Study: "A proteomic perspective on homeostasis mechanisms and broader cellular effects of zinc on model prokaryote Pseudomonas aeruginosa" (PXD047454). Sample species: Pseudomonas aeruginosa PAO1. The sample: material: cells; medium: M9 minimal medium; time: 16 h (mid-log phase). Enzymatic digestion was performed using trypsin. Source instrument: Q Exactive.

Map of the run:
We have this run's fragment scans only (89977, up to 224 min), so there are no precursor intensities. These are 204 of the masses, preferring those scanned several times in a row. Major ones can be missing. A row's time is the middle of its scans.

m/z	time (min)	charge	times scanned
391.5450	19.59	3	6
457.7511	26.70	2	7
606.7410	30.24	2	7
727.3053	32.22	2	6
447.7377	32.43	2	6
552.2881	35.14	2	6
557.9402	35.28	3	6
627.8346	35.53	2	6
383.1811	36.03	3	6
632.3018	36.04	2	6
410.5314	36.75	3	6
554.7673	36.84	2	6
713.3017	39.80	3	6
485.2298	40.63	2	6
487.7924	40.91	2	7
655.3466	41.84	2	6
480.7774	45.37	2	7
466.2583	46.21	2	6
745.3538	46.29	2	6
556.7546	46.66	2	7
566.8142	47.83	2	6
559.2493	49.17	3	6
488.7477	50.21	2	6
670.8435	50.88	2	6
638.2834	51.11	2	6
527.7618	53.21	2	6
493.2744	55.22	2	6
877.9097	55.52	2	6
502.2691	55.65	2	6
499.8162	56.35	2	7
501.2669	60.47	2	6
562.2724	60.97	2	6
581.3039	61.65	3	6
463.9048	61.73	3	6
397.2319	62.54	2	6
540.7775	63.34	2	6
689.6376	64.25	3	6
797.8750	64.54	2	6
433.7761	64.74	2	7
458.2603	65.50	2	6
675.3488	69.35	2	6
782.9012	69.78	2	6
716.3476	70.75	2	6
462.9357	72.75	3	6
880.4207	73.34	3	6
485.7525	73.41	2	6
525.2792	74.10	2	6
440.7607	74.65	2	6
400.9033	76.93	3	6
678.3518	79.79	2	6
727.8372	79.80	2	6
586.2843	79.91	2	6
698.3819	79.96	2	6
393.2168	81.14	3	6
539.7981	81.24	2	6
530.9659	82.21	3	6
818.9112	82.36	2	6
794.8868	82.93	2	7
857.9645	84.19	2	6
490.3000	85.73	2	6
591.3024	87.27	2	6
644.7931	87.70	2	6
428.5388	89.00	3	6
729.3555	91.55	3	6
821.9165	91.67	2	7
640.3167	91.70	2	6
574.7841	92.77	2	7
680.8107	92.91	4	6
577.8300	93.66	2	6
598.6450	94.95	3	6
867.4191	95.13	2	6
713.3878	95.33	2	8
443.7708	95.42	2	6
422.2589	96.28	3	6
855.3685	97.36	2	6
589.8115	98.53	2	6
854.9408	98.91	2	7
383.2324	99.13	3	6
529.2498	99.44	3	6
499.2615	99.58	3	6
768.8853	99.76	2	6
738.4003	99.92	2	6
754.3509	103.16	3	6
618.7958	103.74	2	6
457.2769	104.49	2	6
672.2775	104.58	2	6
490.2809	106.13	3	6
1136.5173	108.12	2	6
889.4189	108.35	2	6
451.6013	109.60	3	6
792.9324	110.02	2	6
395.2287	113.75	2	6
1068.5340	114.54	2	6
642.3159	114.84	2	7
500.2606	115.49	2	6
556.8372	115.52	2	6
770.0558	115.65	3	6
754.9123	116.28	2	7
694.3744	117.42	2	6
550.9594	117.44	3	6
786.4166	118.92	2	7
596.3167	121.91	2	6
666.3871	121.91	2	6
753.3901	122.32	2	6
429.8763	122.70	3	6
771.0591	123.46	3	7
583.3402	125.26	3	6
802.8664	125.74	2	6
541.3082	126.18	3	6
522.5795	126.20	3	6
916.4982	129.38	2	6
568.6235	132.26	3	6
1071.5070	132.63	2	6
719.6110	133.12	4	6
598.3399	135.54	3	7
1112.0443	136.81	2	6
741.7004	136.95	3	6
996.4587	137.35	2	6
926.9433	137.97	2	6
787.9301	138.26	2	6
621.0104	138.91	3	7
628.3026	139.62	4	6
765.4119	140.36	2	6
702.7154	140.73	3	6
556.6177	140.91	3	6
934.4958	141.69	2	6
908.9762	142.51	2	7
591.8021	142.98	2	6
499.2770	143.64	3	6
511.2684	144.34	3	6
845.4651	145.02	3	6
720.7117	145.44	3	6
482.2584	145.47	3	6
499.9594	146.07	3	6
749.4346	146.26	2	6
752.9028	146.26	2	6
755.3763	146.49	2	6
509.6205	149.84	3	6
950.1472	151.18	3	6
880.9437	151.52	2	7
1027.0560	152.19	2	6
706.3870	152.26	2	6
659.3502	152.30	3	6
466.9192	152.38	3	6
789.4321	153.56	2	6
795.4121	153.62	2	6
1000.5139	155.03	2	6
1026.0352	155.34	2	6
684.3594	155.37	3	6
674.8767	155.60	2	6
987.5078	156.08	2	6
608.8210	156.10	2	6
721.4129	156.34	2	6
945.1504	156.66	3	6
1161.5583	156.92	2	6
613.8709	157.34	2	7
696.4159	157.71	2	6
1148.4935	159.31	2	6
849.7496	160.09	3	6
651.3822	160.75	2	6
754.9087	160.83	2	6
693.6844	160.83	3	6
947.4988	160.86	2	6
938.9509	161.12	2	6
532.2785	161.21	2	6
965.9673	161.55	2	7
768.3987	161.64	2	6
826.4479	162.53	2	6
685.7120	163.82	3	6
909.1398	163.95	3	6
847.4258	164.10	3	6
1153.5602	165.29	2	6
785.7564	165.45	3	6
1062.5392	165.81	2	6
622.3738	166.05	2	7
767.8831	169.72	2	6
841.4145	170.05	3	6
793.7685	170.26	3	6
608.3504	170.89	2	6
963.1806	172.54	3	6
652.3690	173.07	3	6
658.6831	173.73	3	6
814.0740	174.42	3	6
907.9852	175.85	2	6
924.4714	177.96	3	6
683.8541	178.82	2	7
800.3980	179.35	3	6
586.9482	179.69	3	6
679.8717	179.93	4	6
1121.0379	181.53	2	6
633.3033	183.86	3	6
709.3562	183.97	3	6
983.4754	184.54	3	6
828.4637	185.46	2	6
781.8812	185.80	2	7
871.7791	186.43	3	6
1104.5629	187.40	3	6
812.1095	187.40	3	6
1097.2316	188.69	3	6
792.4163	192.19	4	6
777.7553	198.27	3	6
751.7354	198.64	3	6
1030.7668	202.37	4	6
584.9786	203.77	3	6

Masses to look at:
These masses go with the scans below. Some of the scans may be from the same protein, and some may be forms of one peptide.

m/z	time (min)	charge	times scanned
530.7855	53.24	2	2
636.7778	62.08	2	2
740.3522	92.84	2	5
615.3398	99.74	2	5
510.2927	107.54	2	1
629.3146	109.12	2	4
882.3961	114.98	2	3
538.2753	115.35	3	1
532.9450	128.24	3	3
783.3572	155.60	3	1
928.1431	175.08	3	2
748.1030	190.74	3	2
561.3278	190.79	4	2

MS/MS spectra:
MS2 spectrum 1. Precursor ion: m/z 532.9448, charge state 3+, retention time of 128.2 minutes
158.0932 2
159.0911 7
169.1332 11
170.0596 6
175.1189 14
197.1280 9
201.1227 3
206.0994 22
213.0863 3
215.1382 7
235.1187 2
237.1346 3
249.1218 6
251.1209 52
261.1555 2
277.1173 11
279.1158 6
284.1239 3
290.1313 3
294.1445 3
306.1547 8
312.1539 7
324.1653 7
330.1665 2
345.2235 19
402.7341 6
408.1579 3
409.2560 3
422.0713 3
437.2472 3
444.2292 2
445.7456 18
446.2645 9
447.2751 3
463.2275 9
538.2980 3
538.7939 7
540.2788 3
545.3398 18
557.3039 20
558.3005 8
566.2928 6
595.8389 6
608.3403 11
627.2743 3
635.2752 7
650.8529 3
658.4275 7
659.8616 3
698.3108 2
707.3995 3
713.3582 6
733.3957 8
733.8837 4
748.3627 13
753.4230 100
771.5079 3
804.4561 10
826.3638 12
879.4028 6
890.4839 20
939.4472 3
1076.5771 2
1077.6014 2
Fragment assignments:
y1 +R: 175.1189
y3 +AV: 345.2235
y5 +PD: 557.3039
y7 +PV: 753.4230
y8 +H: 890.4839
y8++: 445.7456
y10 +SV: 1076.5771
y10++: 538.7939
y12++ +EI: 659.8616
y13++ +F: 733.3957
b2 +MF: 279.1158
b3 +E: 408.1579
y1-NH3: 158.0932
y5-NH3: 540.2788
y12-H2O++: 650.8529
a2: 251.1209
internal PV-CO: 169.1332
internal PV: 197.1280
internal IS: 201.1227
internal PD: 213.0863
internal HP: 235.1187
internal VH: 237.1346
internal FE-CO: 249.1218
internal FE: 277.1173
internal PDA: 284.1239
internal SVH-H2O: 306.1547
internal VPD: 312.1539
internal SVH: 324.1653
internal EIS: 330.1665
internal ISVH: 437.2472
ID: MFEISVHPVPDAVR
Match probability: 0.99

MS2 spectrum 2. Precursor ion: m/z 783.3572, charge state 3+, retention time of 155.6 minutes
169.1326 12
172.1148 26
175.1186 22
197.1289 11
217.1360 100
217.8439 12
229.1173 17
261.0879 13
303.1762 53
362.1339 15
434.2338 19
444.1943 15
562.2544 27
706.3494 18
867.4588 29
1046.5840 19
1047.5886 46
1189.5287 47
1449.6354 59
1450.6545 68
Fragment assignments:
y1 +R: 175.1186
y3 +GA: 303.1762
y6 +SGD: 562.2544
y11: 1189.5287
y13 +PY: 1449.6354
a2: 217.1360
internal ID: 229.1173
ID: MIDTYFKPYPGYYFSGDGAR
Match probability: 0.75
Could also be: another sequence or form (0.25)

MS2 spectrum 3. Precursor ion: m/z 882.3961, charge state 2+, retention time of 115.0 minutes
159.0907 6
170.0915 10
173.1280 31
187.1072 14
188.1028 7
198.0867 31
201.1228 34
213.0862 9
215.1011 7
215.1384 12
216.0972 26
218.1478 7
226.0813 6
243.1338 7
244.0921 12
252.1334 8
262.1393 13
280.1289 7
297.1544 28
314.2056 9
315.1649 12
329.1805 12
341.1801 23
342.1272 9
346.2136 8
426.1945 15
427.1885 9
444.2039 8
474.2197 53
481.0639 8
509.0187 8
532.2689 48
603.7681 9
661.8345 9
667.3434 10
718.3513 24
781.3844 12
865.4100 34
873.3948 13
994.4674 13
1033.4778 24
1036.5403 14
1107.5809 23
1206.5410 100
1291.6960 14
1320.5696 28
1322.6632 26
Fragment assignments:
y2 +AK: 218.1478
y3 +Q: 346.2136
y5 +GE: 532.2689
y6 +W: 718.3513
y7 +F: 865.4100
y8 +E: 994.4674
y10 +PD: 1206.5410
y10++: 603.7681
y11 +N: 1320.5696
b2 +QS: 216.0972
b3 +V: 315.1649
b4 +E: 444.2039
y2-NH3: 201.1228
y3-NH3: 329.1805
b2-H2O: 198.0867
b3-H2O: 297.1544
b4-H2O: 426.1945
b4-NH3: 427.1885
a2: 188.1028
prec-H2O++: 873.3948
internal SV: 187.1072
internal PD: 213.0862
internal EN-H2O: 226.0813
internal EN: 244.0921
internal PDE: 342.1272
imm W: 159.0907
ID: QSVENPDEFWGEQAK
Match probability: 0.99
Apparently also in the isolation window: SLLENTAGVVHGIPDKD [z=2] - y2 262.1393, b3 314.2056, y4 474.2197, y7 781.3844, y10 1036.5403, b13 1291.6960, y13 1322.6632

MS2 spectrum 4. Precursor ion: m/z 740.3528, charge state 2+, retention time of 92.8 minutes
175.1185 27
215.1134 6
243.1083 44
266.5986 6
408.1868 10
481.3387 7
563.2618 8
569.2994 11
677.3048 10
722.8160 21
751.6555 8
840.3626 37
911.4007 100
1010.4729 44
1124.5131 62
Fragment assignments:
y1 +R: 175.1185
y4 +C(+57.02)ID: 563.2618
y5 +N: 677.3048
y6 +Y: 840.3626
y7 +A: 911.4007
y8 +V: 1010.4729
y9 +N: 1124.5131
b3 +GGQ: 243.1083
b6 +LNV: 569.2994
a3: 215.1134
ID: GGQLNVAYNC(+57.02)IDR
Match probability: 0.99

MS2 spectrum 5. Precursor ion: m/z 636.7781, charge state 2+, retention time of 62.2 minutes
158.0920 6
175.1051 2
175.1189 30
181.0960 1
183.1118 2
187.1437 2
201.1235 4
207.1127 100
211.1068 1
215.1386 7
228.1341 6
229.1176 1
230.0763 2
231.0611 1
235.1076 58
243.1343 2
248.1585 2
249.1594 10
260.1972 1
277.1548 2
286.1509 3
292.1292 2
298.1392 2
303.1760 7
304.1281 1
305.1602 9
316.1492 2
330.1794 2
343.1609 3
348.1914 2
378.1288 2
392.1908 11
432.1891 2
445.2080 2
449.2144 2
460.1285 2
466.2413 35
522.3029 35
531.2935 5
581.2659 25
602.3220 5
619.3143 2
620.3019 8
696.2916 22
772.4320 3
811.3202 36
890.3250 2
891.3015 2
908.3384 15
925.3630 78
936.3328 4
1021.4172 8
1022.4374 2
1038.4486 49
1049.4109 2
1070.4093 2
Fragment assignments:
y1 +R: 175.1189
y2 +Q: 303.1760
y3 +Y: 466.2413
y4 +D: 581.2659
y5 +D: 696.2916
y6 +D: 811.3202
y7 +N: 925.3630
y8 +L: 1038.4486
b2 +AY: 235.1076
b3 +L: 348.1914
y1-NH3: 158.0920
y2-NH3: 286.1509
y3-NH3: 449.2144
y7-NH3: 908.3384
y8-NH3: 1021.4172
b3-H2O: 330.1794
b4-NH3: 445.2080
a2: 207.1127
internal LN: 228.1341
internal ND: 230.0763
internal DD: 231.0611
internal YL-CO: 249.1594
internal YL: 277.1548
internal YQ: 292.1292
internal LND: 343.1609
internal NDDD: 460.1285
ID: AYLNDDDYQR
Match probability: 0.99

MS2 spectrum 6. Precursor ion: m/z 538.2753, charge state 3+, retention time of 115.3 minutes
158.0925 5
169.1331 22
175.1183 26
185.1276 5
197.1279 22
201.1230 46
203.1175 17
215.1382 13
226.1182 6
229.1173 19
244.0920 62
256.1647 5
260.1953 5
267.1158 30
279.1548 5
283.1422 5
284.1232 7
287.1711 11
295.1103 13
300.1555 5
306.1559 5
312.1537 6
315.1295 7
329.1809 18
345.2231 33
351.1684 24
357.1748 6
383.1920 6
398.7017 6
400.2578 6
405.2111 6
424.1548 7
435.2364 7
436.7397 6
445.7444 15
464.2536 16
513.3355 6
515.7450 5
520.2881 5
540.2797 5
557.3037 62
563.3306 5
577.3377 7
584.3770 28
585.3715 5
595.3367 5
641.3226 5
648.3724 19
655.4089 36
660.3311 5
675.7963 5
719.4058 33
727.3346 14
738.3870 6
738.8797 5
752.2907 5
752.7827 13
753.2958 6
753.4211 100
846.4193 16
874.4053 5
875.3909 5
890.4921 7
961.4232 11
Relative to scan 1, the neutral mass is about 15.99 Da heavier. Recurring here: scan 1's y1, y3, y5, y7 and y8++. Shifted by that mass: that scan's b2 to 295.1103, b3 to 424.1548.
Fragment assignments:
y1 +R: 175.1183
y3 +AV: 345.2231
y5 +PD: 557.3037
y5++: 279.1548
y7 +PV: 753.4211
y8++ +H: 445.7444
y11++ +ISV: 595.3367
b2 +M(+15.99)F: 295.1103
b3 +E: 424.1548
y1-NH3: 158.0925
y5-NH3: 540.2797
y8-H2O++: 436.7397
a2: 267.1158
internal PDA: 284.1232
internal VPD: 312.1537
internal VPDA: 383.1920
ID: M(+15.99)FEISVHPVPDAVR
Match probability: 0.99
Apparently also in the isolation window: AGDIAALIGM(+15.99)K [z=2] - b3 244.0920, y3 351.1684, b4 357.1748, y4 464.2536, y5 577.3377, y6 648.3724, y7 719.4058

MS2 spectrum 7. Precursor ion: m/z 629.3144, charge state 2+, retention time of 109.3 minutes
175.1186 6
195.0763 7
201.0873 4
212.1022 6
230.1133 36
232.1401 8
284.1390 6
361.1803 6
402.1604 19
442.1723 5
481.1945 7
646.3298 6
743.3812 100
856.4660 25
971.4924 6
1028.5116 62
Fragment assignments:
y1 +R: 175.1186
y2 +G: 232.1401
y3 +E: 361.1803
y5 +WV: 646.3298
y6 +P: 743.3812
y7 +I: 856.4660
y8 +D: 971.4924
y9 +G: 1028.5116
b2 +TQ: 230.1133
b4 +GD: 402.1604
b2-H2O: 212.1022
internal PW: 284.1390
ID: TQGDIPWVEGR
Match probability: 0.99

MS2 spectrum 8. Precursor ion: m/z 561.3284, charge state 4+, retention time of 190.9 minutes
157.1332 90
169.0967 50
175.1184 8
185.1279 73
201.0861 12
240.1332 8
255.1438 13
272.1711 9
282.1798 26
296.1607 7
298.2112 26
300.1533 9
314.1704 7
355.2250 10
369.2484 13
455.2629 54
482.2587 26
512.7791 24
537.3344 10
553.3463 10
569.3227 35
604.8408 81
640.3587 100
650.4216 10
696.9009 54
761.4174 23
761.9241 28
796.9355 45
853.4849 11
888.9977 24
Fragment assignments:
y1 +R: 175.1184
y2 +P: 272.1711
y5 +PAL: 553.3463
y6++ +R: 355.2250
y8++ +AE: 455.2629
y9++ +D: 512.7791
y10++ +L: 569.3227
y11++ +A: 604.8408
y12++ +A: 640.3587
y13++ +I: 696.9009
y14++ +E: 761.4174
y15++ +A: 796.9355
y16++ +L: 853.4849
y17++ +A: 888.9977
b2 +AL: 185.1279
b3 +L: 298.2112
b4 +A: 369.2484
b6 +PA: 537.3344
b7 +L: 650.4216
y2-NH3: 255.1438
a2: 157.1332
internal AP: 169.0967
internal AE: 201.0861
internal APA: 240.1332
internal LAP: 282.1798
internal LAE-H2O: 296.1607
internal ALD: 300.1533
internal LAE: 314.1704
internal PALAE: 482.2587
y14++ iso1: 761.9241
ID: ALLAPALAEIAALDAERPALPR
Match probability: 0.99

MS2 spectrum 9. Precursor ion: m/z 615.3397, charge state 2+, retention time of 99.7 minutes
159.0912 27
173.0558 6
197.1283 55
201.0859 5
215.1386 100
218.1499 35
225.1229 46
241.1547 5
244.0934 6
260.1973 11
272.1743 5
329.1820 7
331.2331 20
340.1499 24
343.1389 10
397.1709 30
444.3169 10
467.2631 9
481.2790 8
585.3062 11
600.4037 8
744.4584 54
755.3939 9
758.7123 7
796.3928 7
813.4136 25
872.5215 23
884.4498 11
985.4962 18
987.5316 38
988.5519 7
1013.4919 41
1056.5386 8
Fragment assignments:
y2 +IK: 260.1973
y3 +A: 331.2331
y4 +L: 444.3169
y6 +GV: 600.4037
y8 +GS: 744.4584
y10 +GA: 872.5215
y11 +D: 987.5316
b2-H2O: 225.1229
b3-H2O: 340.1499
b4-H2O: 397.1709
a2: 215.1386
internal DG: 173.0558
internal DGA: 244.0934
ID: EIDGAGSGVLAIK
Match probability: 0.99

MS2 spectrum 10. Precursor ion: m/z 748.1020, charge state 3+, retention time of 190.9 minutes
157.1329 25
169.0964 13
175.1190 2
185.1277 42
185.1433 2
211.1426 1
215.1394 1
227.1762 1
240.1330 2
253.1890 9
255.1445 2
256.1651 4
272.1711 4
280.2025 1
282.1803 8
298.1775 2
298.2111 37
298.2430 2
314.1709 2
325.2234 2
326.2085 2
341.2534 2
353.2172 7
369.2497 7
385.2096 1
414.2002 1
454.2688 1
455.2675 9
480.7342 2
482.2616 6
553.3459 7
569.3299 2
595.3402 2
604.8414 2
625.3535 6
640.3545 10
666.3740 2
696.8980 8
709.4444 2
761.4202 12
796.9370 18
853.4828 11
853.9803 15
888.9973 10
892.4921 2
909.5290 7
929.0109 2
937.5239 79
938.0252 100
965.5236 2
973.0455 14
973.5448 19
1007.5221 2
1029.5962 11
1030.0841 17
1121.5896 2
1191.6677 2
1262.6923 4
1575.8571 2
The same neutral mass as scan 8, in a different charge state and at about the same time. Shared peaks include that scan's y10++, y11++, y12++, y13++, y14++, y15++, y16++ and y17++.
Fragment assignments:
y1 +R: 175.1190
y2 +P: 272.1711
y5 +PAL: 553.3459
y6 +R: 709.4444
y8 +AE: 909.5290
y8++: 455.2675
y10++ +LD: 569.3299
y11++ +A: 604.8414
y12++ +A: 640.3545
y13++ +I: 696.8980
y14++ +E: 761.4202
y15++ +A: 796.9370
y16++ +L: 853.4828
y17++ +A: 888.9973
y18++ +P: 937.5239
y19++ +A: 973.0455
y20++ +L: 1029.5962
b2 +AL: 185.1277
b3 +L: 298.2111
b4 +A: 369.2497
y2-NH3: 255.1445
y8-NH3: 892.4921
y9-NH3: 1007.5221
y12-NH3: 1262.6923
y15-NH3: 1575.8571
y18-NH3++: 929.0109
b3-H2O: 280.2025
a2: 157.1329
a4: 341.2534
internal AP: 169.0964
internal LP: 211.1426
internal LL: 227.1762
internal APA: 240.1330
internal ALA: 256.1651
internal LAP: 282.1803
internal LAE: 314.1709
internal LAPA: 353.2172
internal ALAE: 385.2096
internal PALAE: 482.2616
internal PALAEI: 595.3402
y16++ iso1: 853.9803
y18++ iso1: 938.0252
y19++ iso1: 973.5448
ID: ALLAPALAEIAALDAERPALPR
Match probability: 0.99

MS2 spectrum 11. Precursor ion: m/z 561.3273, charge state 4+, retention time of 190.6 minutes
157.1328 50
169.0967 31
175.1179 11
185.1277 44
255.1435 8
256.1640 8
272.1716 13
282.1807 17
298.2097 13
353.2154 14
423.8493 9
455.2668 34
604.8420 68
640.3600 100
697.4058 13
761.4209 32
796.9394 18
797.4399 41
The same neutral mass as scan 10, in a different charge state and at about the same time. Shared peaks include that scan's b3, y1, y2, y8++, y11++, y12++, y14++ and y15++.
Fragment assignments:
y1 +R: 175.1179
y2 +P: 272.1716
y8++: 455.2668
y11++ +ALD: 604.8420
y12++ +A: 640.3600
y14++ +EI: 761.4209
y15++ +A: 796.9394
b2 +AL: 185.1277
b3 +L: 298.2097
y2-NH3: 255.1435
a2: 157.1328
internal AP: 169.0967
internal ALA: 256.1640
internal LAP: 282.1807
internal LAPA: 353.2154
ID: ALLAPALAEIAALDAERPALPR
Match probability: 0.90

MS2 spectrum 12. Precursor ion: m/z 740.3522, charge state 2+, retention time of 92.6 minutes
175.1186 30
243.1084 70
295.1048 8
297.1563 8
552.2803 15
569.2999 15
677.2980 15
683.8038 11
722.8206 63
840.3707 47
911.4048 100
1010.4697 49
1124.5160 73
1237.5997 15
The same precursor as scan 4 and at about the same time. Shared peaks include that scan's b3, b6, y1, y5, y6, y7, y8 and y9.
Fragment assignments:
y1 +R: 175.1186
y5: 677.2980
y6 +Y: 840.3707
y7 +A: 911.4048
y8 +V: 1010.4697
y9 +N: 1124.5160
y10 +L: 1237.5997
b3 +GGQ: 243.1084
b6 +LNV: 569.2999
b6-NH3: 552.2803
ID: GGQLNVAYNC(+57.02)IDR
Match probability: 0.99

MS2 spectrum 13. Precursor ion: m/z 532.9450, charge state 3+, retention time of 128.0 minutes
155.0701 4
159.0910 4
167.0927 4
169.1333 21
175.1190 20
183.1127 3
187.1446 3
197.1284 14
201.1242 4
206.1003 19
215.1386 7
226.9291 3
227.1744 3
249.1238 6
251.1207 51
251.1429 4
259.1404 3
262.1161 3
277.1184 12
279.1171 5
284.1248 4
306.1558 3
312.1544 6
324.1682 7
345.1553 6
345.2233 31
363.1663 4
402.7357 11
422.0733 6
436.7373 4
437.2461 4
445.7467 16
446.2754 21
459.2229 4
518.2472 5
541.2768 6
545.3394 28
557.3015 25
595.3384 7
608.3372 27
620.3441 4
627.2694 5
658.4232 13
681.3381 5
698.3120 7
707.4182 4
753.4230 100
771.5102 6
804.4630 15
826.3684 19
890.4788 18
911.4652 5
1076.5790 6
Same precursor as scan 1 and at about the same time. The peaks in common include scan 1's b2, y1, y3, y5, y7, y8, y8++ and y10.
Fragment assignments:
y1 +R: 175.1190
y3 +AV: 345.2233
y5 +PD: 557.3015
y7 +PV: 753.4230
y8 +H: 890.4788
y8++: 445.7467
y10 +SV: 1076.5790
y11++ +I: 595.3384
b2 +MF: 279.1171
y8-H2O++: 436.7373
a2: 251.1207
internal PV-CO: 169.1333
internal IS-H2O: 183.1127
internal PV: 197.1284
internal IS: 201.1242
internal FE-CO: 249.1238
internal FE: 277.1184
internal PDA: 284.1248
internal SVH-H2O: 306.1558
internal VPD: 312.1544
internal SVH: 324.1682
internal ISVH: 437.2461
ID: MFEISVHPVPDAVR
Match probability: 0.99

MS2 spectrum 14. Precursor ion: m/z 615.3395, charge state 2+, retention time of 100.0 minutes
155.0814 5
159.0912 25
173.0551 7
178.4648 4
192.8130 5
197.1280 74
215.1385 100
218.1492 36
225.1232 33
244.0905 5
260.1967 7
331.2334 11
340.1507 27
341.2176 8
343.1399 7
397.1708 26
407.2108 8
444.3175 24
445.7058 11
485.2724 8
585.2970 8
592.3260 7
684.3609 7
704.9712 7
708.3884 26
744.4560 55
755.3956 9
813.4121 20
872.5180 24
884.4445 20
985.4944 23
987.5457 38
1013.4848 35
Same precursor as scan 9 and at about the same time. Recurring here: scan 9's y2, y3, y4, y8, y10 and y11.
Fragment assignments:
y2 +IK: 260.1967
y3 +A: 331.2334
y4 +L: 444.3175
y8: 744.4560
y10 +GA: 872.5180
y11 +D: 987.5457
y11-H2O++: 485.2724
b2-H2O: 225.1232
b3-H2O: 340.1507
b4-H2O: 397.1708
a2: 215.1385
internal DG: 173.0551
internal DGA: 244.0905
internal GVLA: 341.2176
ID: EIDGAGSGVLAIK
Match probability: 0.99
Apparently also in the isolation window: RVEAEVEAEAK [z=2] - y2 218.1492, b5 585.2970, b7 813.4121, b8 884.4445, b9 1013.4848

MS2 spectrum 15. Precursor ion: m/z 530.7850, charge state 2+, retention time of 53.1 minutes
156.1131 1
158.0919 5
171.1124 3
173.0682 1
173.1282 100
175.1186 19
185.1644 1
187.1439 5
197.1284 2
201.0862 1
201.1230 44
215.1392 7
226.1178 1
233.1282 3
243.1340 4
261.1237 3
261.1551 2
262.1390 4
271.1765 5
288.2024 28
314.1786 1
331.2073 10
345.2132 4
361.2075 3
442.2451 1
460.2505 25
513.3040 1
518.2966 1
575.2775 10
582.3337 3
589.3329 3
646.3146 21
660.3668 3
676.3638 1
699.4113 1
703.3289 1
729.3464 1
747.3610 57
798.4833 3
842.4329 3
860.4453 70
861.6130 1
Fragment assignments:
y1 +R: 175.1186
y3 +GV: 331.2073
y4 +E: 460.2505
y5 +D: 575.2775
y6 +A: 646.3146
y7 +T: 747.3610
y8 +I: 860.4453
b2 +TV: 201.1230
y1-NH3: 158.0919
y3-NH3: 314.1786
y7-H2O: 729.3464
y8-H2O: 842.4329
a2: 173.1282
internal IT-CO: 187.1439
internal IT-H2O: 197.1284
internal IT: 215.1392
ID: TVITADEGVR
Match probability: 0.99

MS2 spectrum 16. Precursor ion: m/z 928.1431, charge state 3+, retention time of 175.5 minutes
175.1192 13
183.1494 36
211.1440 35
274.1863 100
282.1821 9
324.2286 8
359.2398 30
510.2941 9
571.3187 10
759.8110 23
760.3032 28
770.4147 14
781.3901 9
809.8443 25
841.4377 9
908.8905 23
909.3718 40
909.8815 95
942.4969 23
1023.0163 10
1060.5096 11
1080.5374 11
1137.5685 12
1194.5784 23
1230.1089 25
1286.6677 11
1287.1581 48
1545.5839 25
Fragment assignments: -
ID: unknown

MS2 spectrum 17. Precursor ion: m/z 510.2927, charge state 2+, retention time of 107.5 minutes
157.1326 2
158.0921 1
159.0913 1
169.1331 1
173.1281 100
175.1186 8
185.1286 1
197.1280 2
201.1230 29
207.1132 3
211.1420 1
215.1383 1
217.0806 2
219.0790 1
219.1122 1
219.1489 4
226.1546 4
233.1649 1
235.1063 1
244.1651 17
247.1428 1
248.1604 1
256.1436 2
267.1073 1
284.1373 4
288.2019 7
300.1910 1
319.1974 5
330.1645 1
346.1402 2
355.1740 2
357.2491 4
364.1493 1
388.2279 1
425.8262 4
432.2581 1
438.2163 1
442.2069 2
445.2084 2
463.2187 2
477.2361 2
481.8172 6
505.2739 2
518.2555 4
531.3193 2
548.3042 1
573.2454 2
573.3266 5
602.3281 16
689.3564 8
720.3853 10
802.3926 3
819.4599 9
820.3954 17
Fragment assignments:
y2 +PK: 244.1651
y3 +L: 357.2491
y5 +SE: 573.3266
y6 +F: 720.3853
y7 +V: 819.4599
b2 +TV: 201.1230
b3 +V: 300.1910
y2-H2O: 226.1546
a2: 173.1281
internal FS-CO: 207.1132
internal LP: 211.1420
internal SE: 217.0806
internal VF-CO: 219.1489
internal FS: 235.1063
internal VF: 247.1428
internal SEL: 330.1645
internal FSE-H2O: 346.1402
internal FSE: 364.1493
internal VFSE: 463.2187
internal FSEL: 477.2361
ID: TVVFSELPK
Match probability: 0.99
Apparently also in the isolation window: SIMSPWATK [z=2] - y2 248.1604, y3 319.1974, y4 505.2739, y5 602.3281, y6 689.3564, y7 820.3954

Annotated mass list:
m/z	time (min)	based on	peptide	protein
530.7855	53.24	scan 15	TVITADEGVR	acsA2
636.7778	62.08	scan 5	AYLNDDDYQR	acsA2
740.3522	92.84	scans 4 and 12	GGQLNVAYNC(+57.02)IDR	acsA2
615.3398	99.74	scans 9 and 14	EIDGAGSGVLAIK	acsA2
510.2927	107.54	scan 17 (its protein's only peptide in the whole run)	TVVFSELPK	Probable AMP-binding enzyme (Q9HWI3) (rests on one peptide)
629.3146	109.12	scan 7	TQGDIPWVEGR	acsA2
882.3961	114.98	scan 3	QSVENPDEFWGEQAK	acsA2
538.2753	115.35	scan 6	M(+15.99)FEISVHPVPDAVR	acsA2
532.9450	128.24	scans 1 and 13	MFEISVHPVPDAVR	acsA2
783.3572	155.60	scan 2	MIDTYFKPYPGYYFSGDGAR (uncertain)	acsA2, if the peptide is right
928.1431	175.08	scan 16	unknown	-
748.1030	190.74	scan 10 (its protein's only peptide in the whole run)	ALLAPALAEIAALDAERPALPR	thrB (rests on one peptide)
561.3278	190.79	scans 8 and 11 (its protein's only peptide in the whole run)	ALLAPALAEIAALDAERPALPR	thrB (rests on one peptide)

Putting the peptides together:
- Scans 1, 3, 4, 5, 6, 7, 9, 12, 13, 14 and 15: 7 peptides of Acetyl-coenzyme A synthetase 2 (acsA2, Q9HV66). These scans cover residues 1-14, 17-26, 30-44, 71-83, 181-190, 220-230 and 452-464 of its 645 residues. Scan 2 may belong here too.